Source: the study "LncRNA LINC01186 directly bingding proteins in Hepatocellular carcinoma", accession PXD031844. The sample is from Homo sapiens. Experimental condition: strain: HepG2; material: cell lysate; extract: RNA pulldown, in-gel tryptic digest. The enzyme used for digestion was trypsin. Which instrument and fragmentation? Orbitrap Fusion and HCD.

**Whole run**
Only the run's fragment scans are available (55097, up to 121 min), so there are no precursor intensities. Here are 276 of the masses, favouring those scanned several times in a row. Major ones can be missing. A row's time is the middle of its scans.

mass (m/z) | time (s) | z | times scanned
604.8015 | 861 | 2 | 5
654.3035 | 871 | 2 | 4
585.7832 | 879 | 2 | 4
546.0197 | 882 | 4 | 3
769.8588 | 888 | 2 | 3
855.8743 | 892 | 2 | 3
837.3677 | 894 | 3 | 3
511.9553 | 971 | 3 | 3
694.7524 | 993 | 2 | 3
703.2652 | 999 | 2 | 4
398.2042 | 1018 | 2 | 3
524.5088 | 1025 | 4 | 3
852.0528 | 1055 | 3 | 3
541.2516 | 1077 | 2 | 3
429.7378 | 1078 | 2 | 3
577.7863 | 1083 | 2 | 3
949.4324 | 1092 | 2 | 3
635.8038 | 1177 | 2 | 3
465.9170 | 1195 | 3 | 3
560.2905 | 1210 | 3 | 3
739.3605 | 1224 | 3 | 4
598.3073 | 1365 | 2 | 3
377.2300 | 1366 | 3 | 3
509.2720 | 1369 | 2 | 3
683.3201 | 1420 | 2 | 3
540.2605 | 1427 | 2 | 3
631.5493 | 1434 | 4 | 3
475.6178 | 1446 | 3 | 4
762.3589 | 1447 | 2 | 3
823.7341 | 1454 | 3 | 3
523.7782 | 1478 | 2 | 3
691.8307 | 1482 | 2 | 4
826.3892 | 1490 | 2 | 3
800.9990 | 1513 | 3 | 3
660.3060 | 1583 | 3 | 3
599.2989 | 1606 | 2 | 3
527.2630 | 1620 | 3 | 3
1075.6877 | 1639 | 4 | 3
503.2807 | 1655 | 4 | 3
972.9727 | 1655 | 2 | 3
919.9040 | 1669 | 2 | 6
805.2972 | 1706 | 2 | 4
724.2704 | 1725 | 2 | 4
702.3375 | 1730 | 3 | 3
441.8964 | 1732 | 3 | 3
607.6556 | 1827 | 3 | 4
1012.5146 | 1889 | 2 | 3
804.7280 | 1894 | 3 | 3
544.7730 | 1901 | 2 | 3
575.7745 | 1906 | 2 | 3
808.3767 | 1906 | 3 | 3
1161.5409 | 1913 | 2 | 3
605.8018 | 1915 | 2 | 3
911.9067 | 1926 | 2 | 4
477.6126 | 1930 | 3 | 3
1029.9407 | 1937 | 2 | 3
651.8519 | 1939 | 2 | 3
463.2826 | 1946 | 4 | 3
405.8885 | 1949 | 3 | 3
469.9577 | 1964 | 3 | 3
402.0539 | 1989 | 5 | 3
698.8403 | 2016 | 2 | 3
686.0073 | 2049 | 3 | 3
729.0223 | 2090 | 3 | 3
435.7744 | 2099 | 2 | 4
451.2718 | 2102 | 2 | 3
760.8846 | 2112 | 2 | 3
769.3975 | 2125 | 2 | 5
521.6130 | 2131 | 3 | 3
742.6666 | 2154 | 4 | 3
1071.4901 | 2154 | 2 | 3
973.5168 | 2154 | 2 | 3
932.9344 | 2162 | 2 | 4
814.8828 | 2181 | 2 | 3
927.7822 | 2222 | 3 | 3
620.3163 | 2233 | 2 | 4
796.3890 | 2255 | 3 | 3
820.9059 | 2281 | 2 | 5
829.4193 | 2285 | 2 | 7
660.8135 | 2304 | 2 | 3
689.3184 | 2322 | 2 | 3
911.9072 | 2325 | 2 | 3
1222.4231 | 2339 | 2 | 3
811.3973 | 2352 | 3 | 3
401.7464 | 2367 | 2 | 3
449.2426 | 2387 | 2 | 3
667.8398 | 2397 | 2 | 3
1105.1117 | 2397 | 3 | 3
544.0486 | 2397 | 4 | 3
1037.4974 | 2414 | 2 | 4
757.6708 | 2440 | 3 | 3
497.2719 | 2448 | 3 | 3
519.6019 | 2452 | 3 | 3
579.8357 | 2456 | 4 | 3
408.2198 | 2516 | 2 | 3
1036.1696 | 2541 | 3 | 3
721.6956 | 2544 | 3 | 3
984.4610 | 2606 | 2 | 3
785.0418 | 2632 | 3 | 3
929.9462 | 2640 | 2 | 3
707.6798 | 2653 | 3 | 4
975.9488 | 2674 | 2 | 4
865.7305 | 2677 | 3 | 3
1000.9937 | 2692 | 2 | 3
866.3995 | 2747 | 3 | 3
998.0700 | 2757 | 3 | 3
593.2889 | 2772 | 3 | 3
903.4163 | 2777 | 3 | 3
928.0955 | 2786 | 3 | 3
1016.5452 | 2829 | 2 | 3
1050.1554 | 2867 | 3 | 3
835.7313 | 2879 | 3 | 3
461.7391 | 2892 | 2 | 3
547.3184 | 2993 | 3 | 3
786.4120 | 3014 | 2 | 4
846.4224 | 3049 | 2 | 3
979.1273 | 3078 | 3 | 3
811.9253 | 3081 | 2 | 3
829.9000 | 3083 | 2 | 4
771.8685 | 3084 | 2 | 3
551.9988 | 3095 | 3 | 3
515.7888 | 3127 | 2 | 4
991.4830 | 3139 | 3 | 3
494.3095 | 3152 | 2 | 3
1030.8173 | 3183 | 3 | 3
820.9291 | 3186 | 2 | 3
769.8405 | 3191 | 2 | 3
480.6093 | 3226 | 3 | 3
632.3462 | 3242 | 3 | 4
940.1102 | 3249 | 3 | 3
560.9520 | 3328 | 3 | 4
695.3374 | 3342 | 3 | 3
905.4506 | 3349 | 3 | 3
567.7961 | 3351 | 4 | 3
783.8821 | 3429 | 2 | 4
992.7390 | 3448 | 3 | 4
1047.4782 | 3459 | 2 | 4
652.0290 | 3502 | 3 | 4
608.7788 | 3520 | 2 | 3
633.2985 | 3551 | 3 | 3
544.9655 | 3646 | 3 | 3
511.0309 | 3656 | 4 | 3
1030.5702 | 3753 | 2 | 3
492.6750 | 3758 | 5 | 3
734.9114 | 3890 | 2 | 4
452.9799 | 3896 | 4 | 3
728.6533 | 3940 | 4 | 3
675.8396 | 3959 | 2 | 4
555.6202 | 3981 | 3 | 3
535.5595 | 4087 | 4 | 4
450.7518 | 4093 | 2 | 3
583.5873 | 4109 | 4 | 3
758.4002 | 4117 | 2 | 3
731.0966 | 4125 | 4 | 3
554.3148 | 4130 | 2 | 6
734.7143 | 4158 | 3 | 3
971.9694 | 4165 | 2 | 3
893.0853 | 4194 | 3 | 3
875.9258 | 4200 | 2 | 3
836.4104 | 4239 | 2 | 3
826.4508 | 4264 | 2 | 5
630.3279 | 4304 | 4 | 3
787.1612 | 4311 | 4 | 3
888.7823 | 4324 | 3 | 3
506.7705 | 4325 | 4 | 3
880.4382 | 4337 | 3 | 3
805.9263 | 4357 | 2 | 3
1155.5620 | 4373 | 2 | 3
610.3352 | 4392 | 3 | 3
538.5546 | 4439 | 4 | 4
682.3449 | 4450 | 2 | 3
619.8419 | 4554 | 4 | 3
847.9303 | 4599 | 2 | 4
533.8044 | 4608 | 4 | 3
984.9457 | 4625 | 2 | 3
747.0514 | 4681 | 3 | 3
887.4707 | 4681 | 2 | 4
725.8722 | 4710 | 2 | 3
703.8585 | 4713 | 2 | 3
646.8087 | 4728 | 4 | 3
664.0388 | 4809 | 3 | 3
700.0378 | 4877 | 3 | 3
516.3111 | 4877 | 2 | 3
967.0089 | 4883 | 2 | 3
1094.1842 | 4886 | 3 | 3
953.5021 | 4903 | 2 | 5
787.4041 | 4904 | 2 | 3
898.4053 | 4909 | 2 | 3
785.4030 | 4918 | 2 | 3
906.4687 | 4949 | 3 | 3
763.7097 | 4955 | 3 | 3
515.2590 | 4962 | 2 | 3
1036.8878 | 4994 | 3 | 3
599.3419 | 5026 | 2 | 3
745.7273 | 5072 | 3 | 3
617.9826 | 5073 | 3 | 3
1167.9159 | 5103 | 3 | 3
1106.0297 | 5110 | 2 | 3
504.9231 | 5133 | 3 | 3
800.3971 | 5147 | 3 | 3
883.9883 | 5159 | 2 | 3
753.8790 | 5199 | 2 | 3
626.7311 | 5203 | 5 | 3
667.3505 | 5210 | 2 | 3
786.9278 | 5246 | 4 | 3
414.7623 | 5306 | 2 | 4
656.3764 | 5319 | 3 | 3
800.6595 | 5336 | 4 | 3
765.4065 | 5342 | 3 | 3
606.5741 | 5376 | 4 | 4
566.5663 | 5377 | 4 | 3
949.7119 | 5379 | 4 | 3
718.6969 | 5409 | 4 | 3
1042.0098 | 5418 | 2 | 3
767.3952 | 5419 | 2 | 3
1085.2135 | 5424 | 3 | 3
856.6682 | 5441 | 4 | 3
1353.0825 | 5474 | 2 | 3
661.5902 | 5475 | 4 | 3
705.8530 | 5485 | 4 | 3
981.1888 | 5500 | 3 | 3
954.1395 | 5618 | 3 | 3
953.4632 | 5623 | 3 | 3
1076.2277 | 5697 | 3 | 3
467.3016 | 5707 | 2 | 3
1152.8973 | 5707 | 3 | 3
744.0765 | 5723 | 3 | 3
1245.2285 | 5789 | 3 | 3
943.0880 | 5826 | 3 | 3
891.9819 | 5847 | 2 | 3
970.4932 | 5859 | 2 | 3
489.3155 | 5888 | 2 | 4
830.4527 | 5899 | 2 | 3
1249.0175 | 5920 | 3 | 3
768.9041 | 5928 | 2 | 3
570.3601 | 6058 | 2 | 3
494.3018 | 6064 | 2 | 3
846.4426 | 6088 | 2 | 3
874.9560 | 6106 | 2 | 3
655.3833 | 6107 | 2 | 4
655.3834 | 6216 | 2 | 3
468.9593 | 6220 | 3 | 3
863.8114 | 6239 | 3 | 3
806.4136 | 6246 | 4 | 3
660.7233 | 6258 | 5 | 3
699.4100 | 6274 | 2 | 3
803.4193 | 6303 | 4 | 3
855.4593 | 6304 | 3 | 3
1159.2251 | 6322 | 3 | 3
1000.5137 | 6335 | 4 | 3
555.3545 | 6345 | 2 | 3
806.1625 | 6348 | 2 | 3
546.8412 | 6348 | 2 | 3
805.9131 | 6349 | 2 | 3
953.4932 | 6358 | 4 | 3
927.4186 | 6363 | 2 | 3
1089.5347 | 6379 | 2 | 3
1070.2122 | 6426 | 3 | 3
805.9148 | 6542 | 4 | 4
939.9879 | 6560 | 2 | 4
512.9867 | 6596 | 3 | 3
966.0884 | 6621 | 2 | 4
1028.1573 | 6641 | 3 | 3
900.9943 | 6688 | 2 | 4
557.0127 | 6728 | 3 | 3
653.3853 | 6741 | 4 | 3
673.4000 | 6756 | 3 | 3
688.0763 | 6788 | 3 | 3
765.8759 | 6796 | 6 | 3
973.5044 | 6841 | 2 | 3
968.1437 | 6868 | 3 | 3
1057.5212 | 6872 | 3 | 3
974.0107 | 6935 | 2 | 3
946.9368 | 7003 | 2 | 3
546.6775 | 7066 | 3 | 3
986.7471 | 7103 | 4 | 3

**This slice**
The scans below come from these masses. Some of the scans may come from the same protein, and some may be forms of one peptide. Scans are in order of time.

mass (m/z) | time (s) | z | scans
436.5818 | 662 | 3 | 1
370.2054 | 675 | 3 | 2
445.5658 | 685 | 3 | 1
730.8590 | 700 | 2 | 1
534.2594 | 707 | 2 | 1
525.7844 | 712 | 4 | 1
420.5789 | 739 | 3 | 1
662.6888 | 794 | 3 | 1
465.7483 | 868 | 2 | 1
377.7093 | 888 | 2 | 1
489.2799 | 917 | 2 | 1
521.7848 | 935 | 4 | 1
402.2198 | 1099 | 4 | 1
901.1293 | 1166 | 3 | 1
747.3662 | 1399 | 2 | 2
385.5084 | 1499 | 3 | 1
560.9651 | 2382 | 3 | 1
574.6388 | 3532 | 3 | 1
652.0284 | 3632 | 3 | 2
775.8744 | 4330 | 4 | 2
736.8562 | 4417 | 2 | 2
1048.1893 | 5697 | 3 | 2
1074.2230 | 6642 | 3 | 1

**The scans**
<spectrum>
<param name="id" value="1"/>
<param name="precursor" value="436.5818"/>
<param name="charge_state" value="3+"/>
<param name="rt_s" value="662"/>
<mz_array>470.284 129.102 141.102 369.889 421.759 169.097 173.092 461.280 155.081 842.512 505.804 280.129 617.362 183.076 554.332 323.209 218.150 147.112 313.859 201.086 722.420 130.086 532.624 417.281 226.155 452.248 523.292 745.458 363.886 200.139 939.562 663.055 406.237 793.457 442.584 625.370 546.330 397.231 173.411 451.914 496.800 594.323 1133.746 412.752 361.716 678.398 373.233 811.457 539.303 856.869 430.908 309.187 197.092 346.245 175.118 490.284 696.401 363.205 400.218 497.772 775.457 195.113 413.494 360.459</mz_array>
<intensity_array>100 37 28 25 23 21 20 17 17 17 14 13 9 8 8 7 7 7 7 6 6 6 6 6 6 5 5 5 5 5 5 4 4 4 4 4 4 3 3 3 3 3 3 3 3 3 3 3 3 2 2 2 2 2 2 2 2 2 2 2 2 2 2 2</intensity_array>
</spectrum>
What it could be:
- EAPAPPKAEAKAK [confident]
Source protein: Large ribosomal subunit protein uL23 (RPL23A, P62750)
Peak labels: 470.284: y9²⁺; 129.102: y1-H2O; 141.102: internal AP-CO; 369.889: y11³⁺; 421.759: y8²⁺; 169.097: internal AP; 173.092: a2; 461.280: y9-H2O²⁺; 842.512: y8; 505.804: y10²⁺; 280.129: b3-H2O; 617.362: y6; 183.076: b2-H2O; 554.332: y11²⁺; 323.209: internal PPK; 218.150: y2; 147.112: y1; 201.086: b2; 130.086: y1-NH3; 417.281: y4; 226.155: internal PK; 523.292: internal PPKAE; 745.458: y7; 200.139: y2-H2O; 939.562: y9; 625.370: internal PKAEAK; 546.330: y5; 496.800: y10-H2O²⁺; 594.323: internal PPKAEA; 412.752: y8-H2O²⁺; 373.233: y7²⁺; 430.908: p-NH3³⁺; 309.187: y6²⁺; 346.245: y3; 363.205: internal PAPP; 400.218: internal KAEA; 195.113: internal PP

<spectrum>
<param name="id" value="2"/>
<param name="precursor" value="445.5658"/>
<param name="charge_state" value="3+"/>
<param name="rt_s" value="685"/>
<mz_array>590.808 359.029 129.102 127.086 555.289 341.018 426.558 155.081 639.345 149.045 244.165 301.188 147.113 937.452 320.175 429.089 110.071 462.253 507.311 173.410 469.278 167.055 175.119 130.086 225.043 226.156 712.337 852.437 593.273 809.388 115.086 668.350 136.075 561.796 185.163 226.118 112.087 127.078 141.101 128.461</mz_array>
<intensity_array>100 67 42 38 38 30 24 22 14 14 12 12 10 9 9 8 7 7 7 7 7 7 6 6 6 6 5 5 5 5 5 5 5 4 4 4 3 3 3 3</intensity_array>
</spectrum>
What it could be:
- GPAGERGSPGPAGPK [confident]
Source protein: Collagen alpha-1(I) chain (COL1A1, P02452)
Peak labels: 590.808: y13²⁺; 129.102: y1-H2O; 127.086: a2; 555.289: y12²⁺; 426.558: y14³⁺; 155.081: b2; 244.165: y2; 301.188: y3; 147.113: y1; 462.253: y10²⁺; 469.278: y5; 130.086: y1-NH3; 226.156: y2-H2O; 712.337: b8; 809.388: b9; 226.118: b3; 112.087: imm. R-NH3

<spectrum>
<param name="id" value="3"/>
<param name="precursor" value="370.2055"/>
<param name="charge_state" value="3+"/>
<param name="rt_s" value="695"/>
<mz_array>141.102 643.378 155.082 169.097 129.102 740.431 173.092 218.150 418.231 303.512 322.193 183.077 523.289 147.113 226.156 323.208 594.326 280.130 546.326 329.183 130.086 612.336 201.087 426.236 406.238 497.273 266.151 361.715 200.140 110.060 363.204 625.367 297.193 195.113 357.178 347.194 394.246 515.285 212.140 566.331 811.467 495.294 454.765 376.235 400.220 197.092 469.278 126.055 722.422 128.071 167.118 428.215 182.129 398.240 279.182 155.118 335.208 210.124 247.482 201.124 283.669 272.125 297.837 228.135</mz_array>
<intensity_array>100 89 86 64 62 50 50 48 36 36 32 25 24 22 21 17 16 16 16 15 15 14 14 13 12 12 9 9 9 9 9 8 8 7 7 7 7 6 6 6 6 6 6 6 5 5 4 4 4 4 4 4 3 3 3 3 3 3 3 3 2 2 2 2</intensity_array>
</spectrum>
Relative to scan 1, the neutral mass is about 199.13 Da lighter. Shared peaks include that scan's b2, y1 and y2. Shifted by that mass, divided by the ion's charge: scan 1's y5 to 347.194 (y3 here), y6 to 418.231 (y4 here), y7 to 546.326 (y5 here), y8 to 643.378 (y6 here), y8²⁺ to 322.193 (y6²⁺ here).
What it could be:
- EAPAPPKAEAK [confident]
Source protein: Large ribosomal subunit protein uL23 (RPL23A, P62750)
Peak labels: 141.102: internal AP-CO; 643.378: y6; 169.097: internal AP; 129.102: y1-H2O; 740.431: y7; 173.092: a2; 218.150: y2; 418.231: y4; 303.512: y9³⁺; 322.193: y6²⁺; 183.077: b2-H2O; 523.289: internal PPKAE; 147.113: y1; 226.156: internal PK; 323.208: internal PPK; 594.326: internal PPKAEA; 280.130: b3-H2O; 546.326: y5; 329.183: y3-H2O; 130.086: y1-NH3; 201.087: b2; 426.236: internal PKAE; 406.238: y8²⁺; 497.273: internal PKAEA; 266.151: internal PAP; 361.715: y7-H2O²⁺; 200.140: y2-H2O; 363.204: internal PAPP; 625.367: y6-H2O; 297.193: internal PKA; 195.113: internal PP; 347.194: y3; 394.246: internal APPK; 811.467: y8; 454.765: y9²⁺; 400.220: y4-H2O; 722.422: y7-H2O; 167.118: internal PP-CO; 201.124: y2-NH3; 272.125: internal AEA

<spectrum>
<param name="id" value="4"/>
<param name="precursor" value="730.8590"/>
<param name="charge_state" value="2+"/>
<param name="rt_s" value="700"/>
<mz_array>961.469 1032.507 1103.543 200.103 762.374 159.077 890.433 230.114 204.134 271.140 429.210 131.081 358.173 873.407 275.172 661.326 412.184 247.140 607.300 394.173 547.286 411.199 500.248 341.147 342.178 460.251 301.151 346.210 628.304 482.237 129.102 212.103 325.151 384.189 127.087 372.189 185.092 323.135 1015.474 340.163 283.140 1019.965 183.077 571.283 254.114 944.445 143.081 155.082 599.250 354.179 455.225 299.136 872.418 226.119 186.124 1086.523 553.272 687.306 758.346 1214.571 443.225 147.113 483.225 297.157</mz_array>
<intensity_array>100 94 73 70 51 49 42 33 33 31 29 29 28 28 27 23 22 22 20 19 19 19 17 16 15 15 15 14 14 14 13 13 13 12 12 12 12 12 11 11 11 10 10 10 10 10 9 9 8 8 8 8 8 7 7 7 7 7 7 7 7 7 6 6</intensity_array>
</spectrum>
What it could be:
- SAAQAAAQTNSNAAGK [confident]
Source protein: SERPINE1 mRNA-binding protein 1 (SERBP1, Q8NC51)
Peak labels: 961.469: y10; 1032.507: y11; 1103.543: y12; 200.103: internal AQ; 762.374: y8; 159.077: b2; 890.433: y9; 230.114: b3; 204.134: y2; 271.140: internal AAQ; 429.210: b5; 131.081: a2; 358.173: b4; 873.407: y9-NH3; 275.172: y3; 661.326: y7; 412.184: b5-NH3; 607.300: y13-H2O²⁺; 547.286: y6; 411.199: b5-H2O; 500.248: b6; 341.147: b4-NH3; 342.178: internal AAQA; 460.251: y5; 301.151: internal AQT; 346.210: y4; 482.237: b6-H2O; 129.102: y1-H2O; 212.103: b3-H2O; 372.189: internal AAQT; 1015.474: y11-NH3; 340.163: b4-H2O; 283.140: internal AQT-H2O; 571.283: b7; 944.445: y10-NH3; 143.081: internal AA; 872.418: y9-H2O; 186.124: y2-H2O; 1086.523: y12-NH3; 553.272: b7-H2O; 1214.571: y13-NH3; 443.225: y5-NH3; 147.113: y1; 483.225: b6-NH3

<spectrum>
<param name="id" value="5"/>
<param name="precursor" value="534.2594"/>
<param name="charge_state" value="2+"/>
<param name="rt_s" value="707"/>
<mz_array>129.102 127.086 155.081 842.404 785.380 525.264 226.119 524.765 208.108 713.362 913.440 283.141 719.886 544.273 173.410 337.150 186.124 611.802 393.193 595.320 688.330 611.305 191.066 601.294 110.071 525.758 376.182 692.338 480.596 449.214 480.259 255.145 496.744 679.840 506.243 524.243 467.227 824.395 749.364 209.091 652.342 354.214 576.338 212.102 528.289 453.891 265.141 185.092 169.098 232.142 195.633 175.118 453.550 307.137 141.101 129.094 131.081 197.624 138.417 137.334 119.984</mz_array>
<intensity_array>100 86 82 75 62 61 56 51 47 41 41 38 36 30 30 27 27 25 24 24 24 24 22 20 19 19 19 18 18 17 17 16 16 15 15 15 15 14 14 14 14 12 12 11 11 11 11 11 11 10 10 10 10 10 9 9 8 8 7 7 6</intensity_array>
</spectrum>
What it could be:
- GPPGSAGAPGKDG [probable]
Source protein: Collagen alpha-1(I) chain (COL1A1, P02452)
Peak labels: 127.086: a2; 155.081: b2; 226.119: internal GAP; 913.440: y11; 283.141: internal GAPG; 544.273: y6; 191.066: y2; 601.294: y7; 376.182: y4; 692.338: b9; 449.214: b6-H2O; 496.744: b12²⁺; 506.243: b7-H2O; 524.243: b7; 467.227: b6; 749.364: b10; 354.214: internal APGK

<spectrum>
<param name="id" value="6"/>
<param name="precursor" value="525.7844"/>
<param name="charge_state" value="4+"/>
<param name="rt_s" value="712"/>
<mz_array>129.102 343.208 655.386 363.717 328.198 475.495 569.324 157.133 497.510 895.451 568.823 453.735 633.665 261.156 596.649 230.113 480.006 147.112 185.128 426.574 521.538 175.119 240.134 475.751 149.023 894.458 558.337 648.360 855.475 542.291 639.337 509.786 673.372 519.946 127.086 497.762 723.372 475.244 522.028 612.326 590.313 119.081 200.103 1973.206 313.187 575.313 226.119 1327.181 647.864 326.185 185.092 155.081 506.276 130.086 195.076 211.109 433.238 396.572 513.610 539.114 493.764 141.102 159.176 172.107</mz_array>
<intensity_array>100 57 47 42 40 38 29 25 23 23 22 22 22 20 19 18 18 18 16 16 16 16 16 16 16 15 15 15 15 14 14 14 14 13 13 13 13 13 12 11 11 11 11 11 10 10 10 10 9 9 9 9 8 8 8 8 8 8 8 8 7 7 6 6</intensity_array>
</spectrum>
What it could be:
- LAQKEKTAM(+15.99)EVEAPSKPAR [confident]
Source protein: Uncharacterized protein C11orf98 (C11orf98, E9PRG8)
Peak labels: 343.208: y3; 655.386: y6; 363.717: y7²⁺; 328.198: y6²⁺; 157.133: a2; 497.510: y18⁴⁺; 596.649: y16³⁺; 185.128: b2; 175.119: y1; 894.458: y16²⁺; 558.337: y5; 855.475: y8; 542.291: y10²⁺; 639.337: y17³⁺; 509.786: p-CH4SO⁴⁺; 497.762: y18⁴⁺ iso1; 723.372: b13²⁺; 313.187: b3; 326.185: y3-NH3; 172.107: y3²⁺

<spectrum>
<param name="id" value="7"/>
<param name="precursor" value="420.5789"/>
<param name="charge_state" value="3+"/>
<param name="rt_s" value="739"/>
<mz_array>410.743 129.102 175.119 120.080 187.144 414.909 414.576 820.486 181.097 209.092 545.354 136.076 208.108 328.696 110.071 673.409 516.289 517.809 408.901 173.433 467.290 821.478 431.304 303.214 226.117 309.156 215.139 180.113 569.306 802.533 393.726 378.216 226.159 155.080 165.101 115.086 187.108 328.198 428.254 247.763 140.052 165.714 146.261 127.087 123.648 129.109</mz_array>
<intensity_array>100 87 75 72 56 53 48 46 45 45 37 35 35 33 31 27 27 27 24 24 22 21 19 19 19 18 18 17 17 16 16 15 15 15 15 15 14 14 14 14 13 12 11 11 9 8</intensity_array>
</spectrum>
What it could be:
- QPTIFQNKKR [confident]
Source protein: Small ribosomal subunit protein uS17 (RPS11, P62280)
Peak labels: 410.743: y6²⁺; 175.119: y1; 120.080: imm. F; 187.144: internal TI-CO; 414.909: p-NH3³⁺; 414.576: p-H2O³⁺; 820.486: y6; 209.092: b2-NH3; 545.354: y4; 208.108: b2-H2O; 328.696: y5-NH3²⁺; 673.409: y5; 517.809: y8²⁺; 467.290: y7²⁺; 431.304: y3; 303.214: y2; 226.117: b2; 309.156: b3-H2O; 215.139: internal TI; 569.306: b5-H2O

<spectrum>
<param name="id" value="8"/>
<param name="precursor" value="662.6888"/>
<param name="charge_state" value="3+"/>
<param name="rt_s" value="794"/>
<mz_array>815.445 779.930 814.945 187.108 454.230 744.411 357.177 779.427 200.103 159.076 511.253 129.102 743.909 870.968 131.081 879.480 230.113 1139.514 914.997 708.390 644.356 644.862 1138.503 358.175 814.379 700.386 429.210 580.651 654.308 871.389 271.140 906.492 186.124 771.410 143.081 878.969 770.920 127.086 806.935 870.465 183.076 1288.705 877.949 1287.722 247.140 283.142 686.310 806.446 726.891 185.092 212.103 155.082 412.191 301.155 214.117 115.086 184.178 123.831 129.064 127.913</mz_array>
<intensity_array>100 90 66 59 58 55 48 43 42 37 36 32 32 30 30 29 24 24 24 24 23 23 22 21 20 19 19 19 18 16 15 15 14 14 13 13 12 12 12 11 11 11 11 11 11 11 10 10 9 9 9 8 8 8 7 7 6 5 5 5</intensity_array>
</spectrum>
Relative to scan 4, this peptide measures about 525.34 Da heavier. Shared peaks include scan 4's b2, b3, b4 and b5. Shifted by that mass: that scan's y8 to 1287.722 (y12 here).
What it could be:
- SAAQAAAQTNSNAAGKQLRK [probable]
Source protein: SERPINE1 mRNA-binding protein 1 (SERBP1, Q8NC51)
Peak labels: 815.445: y16²⁺ iso1; 814.945: y16²⁺; 744.411: y14²⁺ iso1; 779.427: y15²⁺; 200.103: internal AAG; 159.076: b2; 129.102: y1-H2O; 743.909: y14²⁺; 131.081: a2; 230.113: b3; 708.390: y13²⁺; 644.356: y12²⁺; 644.862: y12²⁺ iso1; 358.175: b4; 429.210: b5; 271.140: internal AAQ; 878.969: y17²⁺; 770.920: y15-NH3²⁺; 870.465: y17-NH3²⁺; 1287.722: y12; 212.103: b3-H2O; 214.117: internal AAA

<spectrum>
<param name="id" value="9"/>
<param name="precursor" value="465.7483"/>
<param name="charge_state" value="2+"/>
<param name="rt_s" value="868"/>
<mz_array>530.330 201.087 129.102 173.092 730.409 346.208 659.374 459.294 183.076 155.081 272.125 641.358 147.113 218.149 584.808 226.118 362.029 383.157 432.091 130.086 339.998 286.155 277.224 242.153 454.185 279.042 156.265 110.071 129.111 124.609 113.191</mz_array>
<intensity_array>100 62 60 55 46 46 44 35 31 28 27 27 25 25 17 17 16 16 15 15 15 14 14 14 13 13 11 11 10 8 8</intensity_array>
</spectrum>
What it could be:
- EAAEALGAAK [confident]
Source protein: Alkaline phosphatase, placental type (ALPP, P05187)
Peak labels: 530.330: y6; 201.087: b2; 129.102: y1-H2O; 173.092: a2; 730.409: y8; 346.208: y4; 659.374: y7; 459.294: y5; 183.076: b2-H2O; 272.125: b3; 641.358: y7-H2O; 147.113: y1; 218.149: y2; 383.157: b4-H2O; 130.086: y1-NH3

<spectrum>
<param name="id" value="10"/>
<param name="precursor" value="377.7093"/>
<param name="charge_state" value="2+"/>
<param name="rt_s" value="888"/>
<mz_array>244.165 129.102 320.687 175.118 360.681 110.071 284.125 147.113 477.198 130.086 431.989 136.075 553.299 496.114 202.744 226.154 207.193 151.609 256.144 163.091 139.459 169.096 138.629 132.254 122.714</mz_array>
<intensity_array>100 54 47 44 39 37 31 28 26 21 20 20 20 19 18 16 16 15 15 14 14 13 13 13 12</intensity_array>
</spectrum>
What it could be: no confident match

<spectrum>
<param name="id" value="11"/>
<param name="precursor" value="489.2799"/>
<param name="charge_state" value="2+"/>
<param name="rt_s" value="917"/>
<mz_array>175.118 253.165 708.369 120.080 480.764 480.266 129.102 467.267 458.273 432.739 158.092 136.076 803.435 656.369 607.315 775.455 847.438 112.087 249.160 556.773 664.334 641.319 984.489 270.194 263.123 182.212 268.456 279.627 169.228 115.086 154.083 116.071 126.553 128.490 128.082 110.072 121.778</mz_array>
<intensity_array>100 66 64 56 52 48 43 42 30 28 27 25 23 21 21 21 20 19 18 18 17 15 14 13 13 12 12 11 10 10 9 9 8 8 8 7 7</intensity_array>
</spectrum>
What it could be:
- IRTSPTFR [probable]
Source protein: Large ribosomal subunit protein uL23 (RPL23A, P62750)
Peak labels: 175.118: y1; 253.165: b2-NH3; 708.369: y6; 120.080: imm. F; 480.764: p-NH3²⁺; 480.266: p-H2O²⁺; 458.273: b4; 432.739: y7²⁺; 158.092: y1-NH3; 803.435: b7; 656.369: b6; 607.315: y5; 847.438: y7-NH3; 112.087: imm. R-NH3; 270.194: b2

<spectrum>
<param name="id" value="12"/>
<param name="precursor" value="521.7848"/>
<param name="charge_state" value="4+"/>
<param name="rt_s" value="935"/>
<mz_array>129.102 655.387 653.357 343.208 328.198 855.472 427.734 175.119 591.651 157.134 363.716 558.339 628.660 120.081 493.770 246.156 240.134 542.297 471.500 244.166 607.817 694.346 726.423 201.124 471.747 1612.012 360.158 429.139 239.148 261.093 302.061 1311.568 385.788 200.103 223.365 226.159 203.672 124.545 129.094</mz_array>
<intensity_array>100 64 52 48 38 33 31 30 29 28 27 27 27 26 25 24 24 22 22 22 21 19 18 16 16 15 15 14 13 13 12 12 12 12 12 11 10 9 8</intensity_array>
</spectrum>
Compared with scan 6, this peptide measures about 16.00 Da lighter. Shared peaks include that scan's y1, y3, y5, y6, y6²⁺, y7²⁺, y8 and y10²⁺.
What it could be:
- LAQKEKTAMEVEAPSKPAR [confident]
Source protein: Uncharacterized protein C11orf98 (C11orf98, E9PRG8)
Peak labels: 655.387: y6; 343.208: y3; 328.198: y6²⁺; 855.472: y8; 175.119: y1; 157.134: a2; 363.716: y7²⁺; 558.339: y5; 246.156: y2; 542.297: y10²⁺; 607.817: y11²⁺; 726.423: y7; 360.158: internal MEV

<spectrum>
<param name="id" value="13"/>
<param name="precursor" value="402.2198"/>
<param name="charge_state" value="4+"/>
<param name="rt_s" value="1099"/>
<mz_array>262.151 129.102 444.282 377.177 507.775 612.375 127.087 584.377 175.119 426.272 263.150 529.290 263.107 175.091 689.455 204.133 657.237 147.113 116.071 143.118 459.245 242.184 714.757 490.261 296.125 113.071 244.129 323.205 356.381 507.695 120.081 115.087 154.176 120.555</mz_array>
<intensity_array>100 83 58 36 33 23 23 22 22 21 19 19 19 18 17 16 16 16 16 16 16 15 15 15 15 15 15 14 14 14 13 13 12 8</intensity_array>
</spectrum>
What it could be: not identified

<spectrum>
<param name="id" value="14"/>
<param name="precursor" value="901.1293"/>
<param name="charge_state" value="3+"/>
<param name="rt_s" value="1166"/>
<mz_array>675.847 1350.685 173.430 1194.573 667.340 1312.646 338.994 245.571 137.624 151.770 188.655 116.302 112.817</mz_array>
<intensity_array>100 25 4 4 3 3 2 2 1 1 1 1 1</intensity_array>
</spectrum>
What it could be: not identified

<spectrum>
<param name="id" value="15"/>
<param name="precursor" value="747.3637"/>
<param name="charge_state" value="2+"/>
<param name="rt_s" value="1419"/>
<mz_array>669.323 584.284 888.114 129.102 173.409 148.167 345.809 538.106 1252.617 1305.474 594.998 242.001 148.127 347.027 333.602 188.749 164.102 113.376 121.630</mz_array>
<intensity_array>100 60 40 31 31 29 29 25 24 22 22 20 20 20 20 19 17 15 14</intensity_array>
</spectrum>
What it could be: unidentified

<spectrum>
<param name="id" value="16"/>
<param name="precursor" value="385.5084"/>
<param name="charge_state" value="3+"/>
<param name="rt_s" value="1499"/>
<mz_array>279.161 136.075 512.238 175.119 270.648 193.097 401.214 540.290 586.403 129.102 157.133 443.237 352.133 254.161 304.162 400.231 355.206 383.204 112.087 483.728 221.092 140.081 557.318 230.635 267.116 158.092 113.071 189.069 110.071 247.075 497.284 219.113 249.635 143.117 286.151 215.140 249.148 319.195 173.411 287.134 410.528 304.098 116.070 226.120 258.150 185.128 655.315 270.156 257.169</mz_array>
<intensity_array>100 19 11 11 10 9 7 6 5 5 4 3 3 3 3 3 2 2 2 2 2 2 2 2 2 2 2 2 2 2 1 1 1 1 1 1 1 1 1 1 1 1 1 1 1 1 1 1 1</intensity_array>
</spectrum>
What it could be:
- MGYMDPRER [confident]
Source protein: Splicing factor, proline- and glutamine-rich (SFPQ, P23246)
Peak labels: 279.161: y4²⁺; 136.075: imm. Y; 512.238: y8²⁺; 175.119: y1; 270.648: y4-NH3²⁺; 193.097: internal GY-CO; 540.290: y4-NH3; 443.237: y3-NH3; 352.133: b3; 254.161: internal PR; 304.162: y2; 383.204: internal PRE; 112.087: imm. R-NH3; 483.728: y7²⁺; 221.092: internal GY; 557.318: y4; 230.635: y3²⁺; 158.092: y1-NH3; 189.069: b2; 247.075: internal MD; 286.151: y2-H2O; 287.134: y2-NH3; 655.315: y5-NH3; 270.156: y4-H2O²⁺

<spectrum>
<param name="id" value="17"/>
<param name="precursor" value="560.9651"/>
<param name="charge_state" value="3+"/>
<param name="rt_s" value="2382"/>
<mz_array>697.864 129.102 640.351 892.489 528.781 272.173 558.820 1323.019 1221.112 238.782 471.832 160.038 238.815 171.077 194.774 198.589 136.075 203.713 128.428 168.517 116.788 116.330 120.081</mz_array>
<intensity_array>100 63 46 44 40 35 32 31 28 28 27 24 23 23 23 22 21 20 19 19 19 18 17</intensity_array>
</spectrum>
What it could be:
- ASKDYSGFRGNIIPR [probable]
Source protein: La-related protein 4 (LARP4, Q71RC2)
Peak labels: 697.864: y12²⁺; 640.351: y11²⁺; 272.173: y2; 558.820: y10²⁺; 136.075: imm. Y; 120.081: imm. F

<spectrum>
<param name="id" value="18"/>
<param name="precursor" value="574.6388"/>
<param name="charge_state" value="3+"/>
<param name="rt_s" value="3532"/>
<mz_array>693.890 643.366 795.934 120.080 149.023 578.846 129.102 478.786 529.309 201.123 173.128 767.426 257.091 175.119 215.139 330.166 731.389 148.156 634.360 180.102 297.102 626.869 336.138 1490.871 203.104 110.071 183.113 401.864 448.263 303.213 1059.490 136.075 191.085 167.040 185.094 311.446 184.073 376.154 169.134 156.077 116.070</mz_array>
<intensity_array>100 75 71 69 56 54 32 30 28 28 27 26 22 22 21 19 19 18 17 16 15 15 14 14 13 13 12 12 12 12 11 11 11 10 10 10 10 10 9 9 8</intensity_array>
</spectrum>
What it could be:
- MGFTEVTPVTGASLRR [confident]
Source protein: Double-stranded RNA-specific adenosine deaminase (ADAR, P55265)
Peak labels: 693.890: y13²⁺; 643.366: y12²⁺; 795.934: y15²⁺; 120.080: imm. F; 578.846: y11²⁺; 478.786: y9²⁺; 529.309: y10²⁺; 201.123: internal VT; 173.128: internal VT-CO; 767.426: y14²⁺; 175.119: y1; 330.166: internal TEV; 634.360: y12-H2O²⁺; 336.138: b3; 183.113: internal VT-H2O

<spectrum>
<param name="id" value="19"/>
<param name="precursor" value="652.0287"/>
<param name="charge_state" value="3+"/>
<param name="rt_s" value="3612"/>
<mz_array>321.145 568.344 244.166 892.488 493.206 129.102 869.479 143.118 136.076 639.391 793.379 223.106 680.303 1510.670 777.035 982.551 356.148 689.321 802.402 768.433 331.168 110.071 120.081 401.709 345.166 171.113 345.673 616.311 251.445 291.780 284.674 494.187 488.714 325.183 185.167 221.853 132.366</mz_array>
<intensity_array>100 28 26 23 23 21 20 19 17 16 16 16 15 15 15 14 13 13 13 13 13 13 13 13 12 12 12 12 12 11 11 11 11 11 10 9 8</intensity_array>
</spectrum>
What it could be:
- VAPEEHPVLLTEAPLNPK [likely]
- VAPDEHPILLTEAPLNPK [unlikely]
Another sequence also explains some of the peaks.
Source protein: Actin, cytoplasmic 2 (ACTG1, P63261) (or a close relative), if the peptide is right
Peak labels for the first candidate: 568.344: y5; 244.166: y2; 892.488: y16²⁺; 493.206: internal PEEH; 129.102: y1-H2O; 869.479: y8; 143.118: a2; 639.391: y6; 982.551: y9; 356.148: internal PEE; 689.321: internal PEEHPV; 768.433: y7; 110.071: imm. H; 171.113: b2; 284.674: y5²⁺

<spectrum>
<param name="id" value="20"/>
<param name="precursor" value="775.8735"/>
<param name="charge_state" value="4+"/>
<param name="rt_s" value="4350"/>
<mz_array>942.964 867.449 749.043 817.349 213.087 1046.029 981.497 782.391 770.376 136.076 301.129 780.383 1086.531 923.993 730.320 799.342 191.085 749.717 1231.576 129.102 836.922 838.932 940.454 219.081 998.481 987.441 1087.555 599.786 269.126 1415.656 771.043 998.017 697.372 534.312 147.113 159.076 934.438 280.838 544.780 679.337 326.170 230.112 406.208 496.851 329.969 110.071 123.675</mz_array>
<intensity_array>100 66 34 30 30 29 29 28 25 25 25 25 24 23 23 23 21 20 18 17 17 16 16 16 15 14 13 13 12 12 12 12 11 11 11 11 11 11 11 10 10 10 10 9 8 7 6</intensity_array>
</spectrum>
What it could be:
- YHGDSVASLGTQPDLGSALYQENYKQMK [probable]
Source protein: Methylcrotonoyl-CoA carboxylase beta chain, mitochondrial (MCCC2, Q9HCC0)
Peak labels: 942.964: y16²⁺; 817.349: b8; 213.087: internal PD; 136.076: imm. Y; 301.129: b2; 780.383: y13²⁺; 730.320: b7; 799.342: b8-H2O; 1231.576: y9; 129.102: y1-H2O; 836.922: y14²⁺; 940.454: y7; 998.481: y17-NH3²⁺; 987.441: b10; 599.786: b12-H2O²⁺; 697.372: y5; 534.312: y4; 147.113: y1; 159.076: internal AS; 934.438: y16-NH3²⁺; 326.170: internal PDL; 230.112: internal TQ; 406.208: y3; 110.071: imm. H

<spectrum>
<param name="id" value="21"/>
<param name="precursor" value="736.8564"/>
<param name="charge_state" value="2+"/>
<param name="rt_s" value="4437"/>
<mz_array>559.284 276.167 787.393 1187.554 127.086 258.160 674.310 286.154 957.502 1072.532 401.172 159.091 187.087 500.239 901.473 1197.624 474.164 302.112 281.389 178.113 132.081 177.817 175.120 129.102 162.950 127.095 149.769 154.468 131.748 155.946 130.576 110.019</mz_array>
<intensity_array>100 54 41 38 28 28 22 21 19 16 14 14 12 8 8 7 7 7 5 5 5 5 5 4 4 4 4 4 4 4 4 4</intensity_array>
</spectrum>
What it could be:
- VWDDGIIDPADTR [confident]
Source protein: Methylcrotonoyl-CoA carboxylase beta chain, mitochondrial (MCCC2, Q9HCC0)
Peak labels: 559.284: y5; 276.167: y2; 787.393: y7; 1187.554: y11; 258.160: a2; 674.310: y6; 286.154: b2; 957.502: y9; 1072.532: y10; 159.091: imm. W; 474.164: internal WDDG; 302.112: internal WD; 175.120: y1

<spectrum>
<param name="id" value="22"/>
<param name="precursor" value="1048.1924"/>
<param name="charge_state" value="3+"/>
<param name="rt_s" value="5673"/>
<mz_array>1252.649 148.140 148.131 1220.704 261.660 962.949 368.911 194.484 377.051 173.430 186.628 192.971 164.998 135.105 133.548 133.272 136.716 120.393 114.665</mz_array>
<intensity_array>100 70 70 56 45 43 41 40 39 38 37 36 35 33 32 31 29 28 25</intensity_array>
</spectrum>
What it could be: not identified

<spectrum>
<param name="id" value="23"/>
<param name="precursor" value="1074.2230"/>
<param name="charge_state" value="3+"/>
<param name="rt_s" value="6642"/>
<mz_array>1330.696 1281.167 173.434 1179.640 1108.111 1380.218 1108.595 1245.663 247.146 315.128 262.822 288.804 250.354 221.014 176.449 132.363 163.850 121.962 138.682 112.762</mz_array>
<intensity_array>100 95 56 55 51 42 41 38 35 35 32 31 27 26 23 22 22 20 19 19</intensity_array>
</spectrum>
What it could be:
- QGEFVVAMGSPFALQN(+0.98)TITSGIVSSAQRPAR [possible]
- QGEFVVAMGSPFALQ(+0.98)NTITSGIVSSAQRPAR [unlikely]
The peaks do not settle the modification site.
Source protein: Serine protease HTRA2, mitochondrial (HTRA2, O43464), if the peptide is right
Peak labels for the first candidate: 1330.696: y26²⁺; 1281.167: y25²⁺; 1108.111: y21²⁺; 1380.218: y27²⁺; 1245.663: y24²⁺; 247.146: internal FV; 315.128: b3

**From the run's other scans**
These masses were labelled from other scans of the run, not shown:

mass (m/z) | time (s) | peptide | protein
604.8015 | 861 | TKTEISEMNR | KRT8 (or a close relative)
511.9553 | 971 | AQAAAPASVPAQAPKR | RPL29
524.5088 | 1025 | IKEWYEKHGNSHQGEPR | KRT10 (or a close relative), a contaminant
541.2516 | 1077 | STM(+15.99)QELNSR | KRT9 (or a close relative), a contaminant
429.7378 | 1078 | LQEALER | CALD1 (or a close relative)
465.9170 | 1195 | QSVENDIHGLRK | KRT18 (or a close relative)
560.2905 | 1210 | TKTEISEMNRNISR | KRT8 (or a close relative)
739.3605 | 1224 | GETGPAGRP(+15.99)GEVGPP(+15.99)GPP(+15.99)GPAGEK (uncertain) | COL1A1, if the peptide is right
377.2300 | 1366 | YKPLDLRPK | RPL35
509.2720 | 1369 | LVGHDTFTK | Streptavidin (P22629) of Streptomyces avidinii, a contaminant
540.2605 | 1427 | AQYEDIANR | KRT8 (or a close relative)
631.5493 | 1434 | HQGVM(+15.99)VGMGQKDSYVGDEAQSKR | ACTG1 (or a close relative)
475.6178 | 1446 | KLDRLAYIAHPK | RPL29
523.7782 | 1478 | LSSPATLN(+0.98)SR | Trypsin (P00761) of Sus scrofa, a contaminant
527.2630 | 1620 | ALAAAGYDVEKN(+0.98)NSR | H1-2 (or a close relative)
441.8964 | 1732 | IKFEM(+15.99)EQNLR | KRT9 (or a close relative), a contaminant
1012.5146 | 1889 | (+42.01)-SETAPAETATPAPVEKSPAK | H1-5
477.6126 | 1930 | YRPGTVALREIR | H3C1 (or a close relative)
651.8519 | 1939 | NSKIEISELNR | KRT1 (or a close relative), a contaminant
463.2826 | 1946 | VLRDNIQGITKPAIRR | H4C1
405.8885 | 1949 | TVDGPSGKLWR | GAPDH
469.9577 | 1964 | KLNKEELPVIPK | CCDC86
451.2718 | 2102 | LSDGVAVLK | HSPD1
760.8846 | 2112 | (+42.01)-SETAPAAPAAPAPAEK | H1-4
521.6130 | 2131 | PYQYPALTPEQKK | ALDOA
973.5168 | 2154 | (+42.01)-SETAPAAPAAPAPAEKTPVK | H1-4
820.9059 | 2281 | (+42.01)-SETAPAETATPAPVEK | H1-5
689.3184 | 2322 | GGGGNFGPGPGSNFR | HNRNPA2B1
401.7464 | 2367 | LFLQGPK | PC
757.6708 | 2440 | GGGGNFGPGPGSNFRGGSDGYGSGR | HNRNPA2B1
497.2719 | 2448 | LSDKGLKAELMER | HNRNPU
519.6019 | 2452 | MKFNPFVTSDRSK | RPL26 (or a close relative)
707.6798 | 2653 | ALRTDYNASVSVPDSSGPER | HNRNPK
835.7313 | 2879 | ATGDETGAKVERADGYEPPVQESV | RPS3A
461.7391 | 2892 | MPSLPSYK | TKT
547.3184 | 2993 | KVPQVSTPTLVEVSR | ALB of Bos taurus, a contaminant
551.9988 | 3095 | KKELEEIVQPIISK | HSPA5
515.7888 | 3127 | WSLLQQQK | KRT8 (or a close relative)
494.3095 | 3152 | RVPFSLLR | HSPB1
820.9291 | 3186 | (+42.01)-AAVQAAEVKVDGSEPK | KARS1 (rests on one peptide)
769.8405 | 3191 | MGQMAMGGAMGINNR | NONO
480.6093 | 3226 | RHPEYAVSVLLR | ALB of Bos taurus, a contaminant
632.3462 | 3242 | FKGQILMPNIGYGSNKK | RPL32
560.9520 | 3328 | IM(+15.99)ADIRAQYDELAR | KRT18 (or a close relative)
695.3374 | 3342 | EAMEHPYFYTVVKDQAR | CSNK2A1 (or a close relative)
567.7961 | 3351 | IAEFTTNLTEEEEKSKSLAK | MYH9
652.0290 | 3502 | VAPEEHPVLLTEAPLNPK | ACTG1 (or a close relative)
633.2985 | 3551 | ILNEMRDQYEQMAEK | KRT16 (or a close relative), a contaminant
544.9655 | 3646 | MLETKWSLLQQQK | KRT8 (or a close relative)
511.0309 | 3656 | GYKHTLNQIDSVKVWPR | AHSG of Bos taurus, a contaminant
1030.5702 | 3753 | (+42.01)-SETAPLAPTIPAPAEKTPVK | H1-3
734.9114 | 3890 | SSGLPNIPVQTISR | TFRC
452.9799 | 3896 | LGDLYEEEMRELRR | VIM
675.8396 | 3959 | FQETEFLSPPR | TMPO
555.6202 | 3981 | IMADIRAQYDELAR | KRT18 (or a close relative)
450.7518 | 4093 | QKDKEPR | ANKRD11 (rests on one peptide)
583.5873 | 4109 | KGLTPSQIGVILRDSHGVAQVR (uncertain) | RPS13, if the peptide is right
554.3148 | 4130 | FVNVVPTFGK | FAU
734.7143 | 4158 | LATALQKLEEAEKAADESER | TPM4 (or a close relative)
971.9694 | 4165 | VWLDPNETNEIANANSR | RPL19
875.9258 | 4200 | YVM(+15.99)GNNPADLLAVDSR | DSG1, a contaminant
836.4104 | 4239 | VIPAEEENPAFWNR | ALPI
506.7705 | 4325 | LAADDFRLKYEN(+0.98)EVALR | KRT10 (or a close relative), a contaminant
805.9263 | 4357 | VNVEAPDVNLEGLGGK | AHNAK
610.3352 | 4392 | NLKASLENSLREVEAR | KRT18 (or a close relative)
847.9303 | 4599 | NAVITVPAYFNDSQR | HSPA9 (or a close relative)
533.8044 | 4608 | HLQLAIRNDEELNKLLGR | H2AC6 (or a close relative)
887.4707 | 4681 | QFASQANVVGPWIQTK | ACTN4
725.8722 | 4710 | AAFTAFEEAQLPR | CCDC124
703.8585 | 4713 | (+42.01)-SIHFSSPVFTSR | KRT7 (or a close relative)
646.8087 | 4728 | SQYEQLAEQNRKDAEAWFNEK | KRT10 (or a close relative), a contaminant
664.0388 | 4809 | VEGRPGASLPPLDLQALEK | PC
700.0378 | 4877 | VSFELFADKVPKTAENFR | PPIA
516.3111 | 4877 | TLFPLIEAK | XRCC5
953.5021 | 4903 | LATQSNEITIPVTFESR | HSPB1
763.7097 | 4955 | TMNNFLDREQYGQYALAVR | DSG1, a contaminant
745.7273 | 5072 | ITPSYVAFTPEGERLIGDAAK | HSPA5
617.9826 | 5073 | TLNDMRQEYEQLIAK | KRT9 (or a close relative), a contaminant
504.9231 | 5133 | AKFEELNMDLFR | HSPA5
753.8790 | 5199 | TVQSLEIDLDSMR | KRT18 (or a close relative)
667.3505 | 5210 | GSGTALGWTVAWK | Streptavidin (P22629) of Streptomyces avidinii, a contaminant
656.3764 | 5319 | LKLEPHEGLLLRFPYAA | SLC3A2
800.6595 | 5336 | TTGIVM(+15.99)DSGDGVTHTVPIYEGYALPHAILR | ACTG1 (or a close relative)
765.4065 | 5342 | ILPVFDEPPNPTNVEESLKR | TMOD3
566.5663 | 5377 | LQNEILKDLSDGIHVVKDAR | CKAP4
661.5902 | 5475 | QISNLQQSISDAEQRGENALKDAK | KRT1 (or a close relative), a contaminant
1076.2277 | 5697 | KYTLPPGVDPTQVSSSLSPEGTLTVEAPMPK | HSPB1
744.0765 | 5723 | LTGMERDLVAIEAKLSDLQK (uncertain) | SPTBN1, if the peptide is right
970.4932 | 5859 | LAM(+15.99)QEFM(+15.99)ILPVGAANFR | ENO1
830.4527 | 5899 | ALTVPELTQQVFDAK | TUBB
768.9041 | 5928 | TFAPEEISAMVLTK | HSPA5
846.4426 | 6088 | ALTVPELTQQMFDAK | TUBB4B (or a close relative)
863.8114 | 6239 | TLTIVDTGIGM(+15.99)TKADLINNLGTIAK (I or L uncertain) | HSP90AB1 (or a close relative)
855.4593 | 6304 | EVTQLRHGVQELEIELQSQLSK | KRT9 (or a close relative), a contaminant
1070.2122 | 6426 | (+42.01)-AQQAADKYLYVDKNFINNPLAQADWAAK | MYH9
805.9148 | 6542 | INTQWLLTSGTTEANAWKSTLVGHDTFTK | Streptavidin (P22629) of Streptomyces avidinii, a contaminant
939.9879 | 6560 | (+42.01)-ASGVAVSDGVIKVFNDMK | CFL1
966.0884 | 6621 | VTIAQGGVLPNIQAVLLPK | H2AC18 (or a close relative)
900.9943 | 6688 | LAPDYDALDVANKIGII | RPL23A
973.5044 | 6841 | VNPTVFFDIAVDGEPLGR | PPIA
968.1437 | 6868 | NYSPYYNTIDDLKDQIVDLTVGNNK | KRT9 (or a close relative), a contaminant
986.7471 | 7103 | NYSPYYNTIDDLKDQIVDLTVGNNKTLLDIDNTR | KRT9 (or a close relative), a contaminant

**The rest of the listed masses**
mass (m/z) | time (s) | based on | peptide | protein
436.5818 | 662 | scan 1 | EAPAPPKAEAKAK | RPL23A
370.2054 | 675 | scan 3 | EAPAPPKAEAK | RPL23A
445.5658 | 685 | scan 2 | GPAGERGSPGPAGPK | COL1A1
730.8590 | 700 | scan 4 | SAAQAAAQTNSNAAGK | SERBP1
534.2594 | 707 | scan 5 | GPPGSAGAPGKDG | COL1A1
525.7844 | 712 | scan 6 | LAQKEKTAM(+15.99)EVEAPSKPAR | C11orf98
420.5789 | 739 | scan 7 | QPTIFQNKKR | RPS11
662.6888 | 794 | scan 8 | SAAQAAAQTNSNAAGKQLRK | SERBP1
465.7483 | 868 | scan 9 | EAAEALGAAK | ALPP
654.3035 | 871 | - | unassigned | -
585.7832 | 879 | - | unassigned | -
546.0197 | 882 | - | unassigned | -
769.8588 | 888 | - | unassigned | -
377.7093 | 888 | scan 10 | unassigned | -
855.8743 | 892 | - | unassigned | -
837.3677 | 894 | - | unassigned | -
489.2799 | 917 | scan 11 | IRTSPTFR | RPL23A
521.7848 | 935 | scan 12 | LAQKEKTAMEVEAPSKPAR | C11orf98
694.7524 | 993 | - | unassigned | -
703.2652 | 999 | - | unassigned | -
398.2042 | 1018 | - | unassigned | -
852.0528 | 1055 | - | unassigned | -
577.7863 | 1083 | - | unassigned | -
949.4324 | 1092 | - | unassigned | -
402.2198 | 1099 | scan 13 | unassigned | -
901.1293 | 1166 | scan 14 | unassigned | -
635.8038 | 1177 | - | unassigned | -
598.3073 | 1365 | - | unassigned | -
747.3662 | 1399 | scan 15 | unassigned | -
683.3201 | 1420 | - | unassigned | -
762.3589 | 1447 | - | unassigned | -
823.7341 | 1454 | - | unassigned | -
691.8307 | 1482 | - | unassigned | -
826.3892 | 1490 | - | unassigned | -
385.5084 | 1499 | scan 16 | MGYMDPRER | SFPQ
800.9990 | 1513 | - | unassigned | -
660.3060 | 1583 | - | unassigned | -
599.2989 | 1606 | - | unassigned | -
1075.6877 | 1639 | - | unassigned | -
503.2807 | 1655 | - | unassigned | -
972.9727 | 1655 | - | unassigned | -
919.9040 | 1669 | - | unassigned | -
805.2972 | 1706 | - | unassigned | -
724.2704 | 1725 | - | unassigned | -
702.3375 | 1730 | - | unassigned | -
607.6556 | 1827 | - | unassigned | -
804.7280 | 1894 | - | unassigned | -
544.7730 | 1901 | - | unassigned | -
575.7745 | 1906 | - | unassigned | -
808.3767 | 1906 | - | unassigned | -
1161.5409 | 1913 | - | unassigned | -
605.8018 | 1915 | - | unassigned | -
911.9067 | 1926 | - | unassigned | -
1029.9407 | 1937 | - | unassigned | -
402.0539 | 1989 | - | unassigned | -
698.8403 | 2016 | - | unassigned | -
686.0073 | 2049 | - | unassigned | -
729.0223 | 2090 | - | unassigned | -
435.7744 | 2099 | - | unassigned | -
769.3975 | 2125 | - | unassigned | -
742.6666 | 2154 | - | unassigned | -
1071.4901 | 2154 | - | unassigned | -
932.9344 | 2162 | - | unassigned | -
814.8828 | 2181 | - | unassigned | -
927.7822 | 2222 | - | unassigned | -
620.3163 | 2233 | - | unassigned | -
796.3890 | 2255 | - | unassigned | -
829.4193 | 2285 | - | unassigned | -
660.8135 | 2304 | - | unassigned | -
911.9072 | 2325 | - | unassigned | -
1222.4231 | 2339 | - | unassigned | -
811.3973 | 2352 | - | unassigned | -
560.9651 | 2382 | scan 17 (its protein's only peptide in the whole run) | ASKDYSGFRGNIIPR | LARP4 (rests on one peptide)
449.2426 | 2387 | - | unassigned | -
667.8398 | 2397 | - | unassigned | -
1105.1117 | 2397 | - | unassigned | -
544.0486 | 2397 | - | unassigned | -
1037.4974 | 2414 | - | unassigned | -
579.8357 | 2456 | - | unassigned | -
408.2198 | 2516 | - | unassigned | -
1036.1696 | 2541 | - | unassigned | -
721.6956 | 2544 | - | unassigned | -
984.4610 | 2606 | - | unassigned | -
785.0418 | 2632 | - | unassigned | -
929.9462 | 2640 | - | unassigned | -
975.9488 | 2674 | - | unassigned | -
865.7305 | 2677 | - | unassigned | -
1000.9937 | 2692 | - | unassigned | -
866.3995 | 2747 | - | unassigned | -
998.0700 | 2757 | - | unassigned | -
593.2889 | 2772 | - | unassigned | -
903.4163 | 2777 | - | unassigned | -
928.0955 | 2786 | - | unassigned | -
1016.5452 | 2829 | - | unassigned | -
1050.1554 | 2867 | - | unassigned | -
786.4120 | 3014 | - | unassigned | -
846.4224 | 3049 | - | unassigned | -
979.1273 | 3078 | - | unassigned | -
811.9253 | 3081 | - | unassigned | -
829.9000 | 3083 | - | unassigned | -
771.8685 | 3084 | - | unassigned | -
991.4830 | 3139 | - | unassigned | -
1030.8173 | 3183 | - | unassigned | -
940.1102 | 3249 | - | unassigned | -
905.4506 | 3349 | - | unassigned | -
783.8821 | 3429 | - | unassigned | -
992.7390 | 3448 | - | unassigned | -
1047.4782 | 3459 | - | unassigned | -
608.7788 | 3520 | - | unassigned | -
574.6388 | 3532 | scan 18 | MGFTEVTPVTGASLRR | ADAR
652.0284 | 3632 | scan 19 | VAPEEHPVLLTEAPLNPK (uncertain) | ACTG1 (or a close relative), if the peptide is right
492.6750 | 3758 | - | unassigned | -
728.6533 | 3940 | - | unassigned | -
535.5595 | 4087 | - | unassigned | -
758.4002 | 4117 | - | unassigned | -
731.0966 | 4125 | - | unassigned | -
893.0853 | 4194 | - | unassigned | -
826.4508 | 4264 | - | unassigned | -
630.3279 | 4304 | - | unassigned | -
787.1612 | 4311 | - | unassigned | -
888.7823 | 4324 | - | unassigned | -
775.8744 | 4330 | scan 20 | YHGDSVASLGTQPDLGSALYQENYKQMK | MCCC2
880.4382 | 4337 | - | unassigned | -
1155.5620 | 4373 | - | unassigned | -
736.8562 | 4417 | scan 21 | VWDDGIIDPADTR | MCCC2
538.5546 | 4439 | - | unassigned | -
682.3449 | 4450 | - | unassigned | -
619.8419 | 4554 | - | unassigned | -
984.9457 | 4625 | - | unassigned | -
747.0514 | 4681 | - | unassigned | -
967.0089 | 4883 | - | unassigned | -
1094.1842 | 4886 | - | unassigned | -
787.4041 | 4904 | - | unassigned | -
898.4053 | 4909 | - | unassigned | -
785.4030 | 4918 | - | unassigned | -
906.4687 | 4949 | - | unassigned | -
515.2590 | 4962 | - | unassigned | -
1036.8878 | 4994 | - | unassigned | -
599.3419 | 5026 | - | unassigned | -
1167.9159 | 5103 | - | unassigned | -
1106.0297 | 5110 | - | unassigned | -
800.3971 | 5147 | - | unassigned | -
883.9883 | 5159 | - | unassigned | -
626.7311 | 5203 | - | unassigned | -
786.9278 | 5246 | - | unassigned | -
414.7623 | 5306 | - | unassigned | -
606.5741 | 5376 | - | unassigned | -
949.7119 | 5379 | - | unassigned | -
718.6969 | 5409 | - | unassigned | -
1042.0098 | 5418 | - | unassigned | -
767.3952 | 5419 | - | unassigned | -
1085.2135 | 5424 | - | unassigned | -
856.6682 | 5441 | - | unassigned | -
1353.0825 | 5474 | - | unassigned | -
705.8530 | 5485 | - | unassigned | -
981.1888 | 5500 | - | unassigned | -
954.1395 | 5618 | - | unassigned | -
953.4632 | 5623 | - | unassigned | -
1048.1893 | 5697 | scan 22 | unassigned | -
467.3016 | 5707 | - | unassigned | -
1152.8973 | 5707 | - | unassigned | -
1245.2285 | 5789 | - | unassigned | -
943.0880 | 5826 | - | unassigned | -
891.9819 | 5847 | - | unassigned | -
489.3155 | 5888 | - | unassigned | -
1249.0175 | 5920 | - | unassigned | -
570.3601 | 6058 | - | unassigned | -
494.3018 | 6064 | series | likely a PEG-type polymer or detergent, one of a series with steps of C2H4O | -
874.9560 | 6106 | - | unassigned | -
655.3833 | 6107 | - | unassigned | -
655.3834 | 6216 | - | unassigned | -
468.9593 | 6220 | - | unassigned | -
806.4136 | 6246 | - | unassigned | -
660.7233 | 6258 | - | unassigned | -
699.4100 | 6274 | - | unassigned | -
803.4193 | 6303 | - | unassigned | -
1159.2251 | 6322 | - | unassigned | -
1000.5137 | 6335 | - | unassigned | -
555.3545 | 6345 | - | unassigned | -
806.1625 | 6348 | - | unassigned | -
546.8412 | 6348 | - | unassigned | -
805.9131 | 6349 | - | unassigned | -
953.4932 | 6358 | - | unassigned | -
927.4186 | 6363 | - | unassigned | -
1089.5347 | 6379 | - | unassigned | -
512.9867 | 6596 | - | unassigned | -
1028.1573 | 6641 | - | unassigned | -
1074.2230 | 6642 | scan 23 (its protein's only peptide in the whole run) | QGEFVVAMGSPFALQN(+0.98)TITSGIVSSAQRPAR (only a guess) | HTRA2, if the peptide is right (rests on one peptide)
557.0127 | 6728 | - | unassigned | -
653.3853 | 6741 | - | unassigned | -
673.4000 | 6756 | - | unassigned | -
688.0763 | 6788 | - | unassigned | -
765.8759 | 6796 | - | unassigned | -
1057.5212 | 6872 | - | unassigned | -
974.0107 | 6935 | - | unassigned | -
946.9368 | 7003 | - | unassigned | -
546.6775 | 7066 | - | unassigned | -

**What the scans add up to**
- Scans 1, 3 and 11: 3 peptides of Large ribosomal subunit protein uL23 (RPL23A, P62750). These scans cover residues 8-20 and 40-47 of its 156 residues.
- Scans 2 and 5: 2 peptides of Collagen alpha-1(I) chain (COL1A1, P02452). These scans cover residues 506-520 and 1142-1154 of its 1464 residues.
- Scans 4 and 8: 2 peptides of SERPINE1 mRNA-binding protein 1 (SERBP1, Q8NC51). These scans cover residues 53-72 of its 408 residues.
- Scans 20 and 21: 2 peptides of Methylcrotonoyl-CoA carboxylase beta chain, mitochondrial (MCCC2, Q9HCC0). These scans cover residues 23-50 and 526-538 of its 563 residues.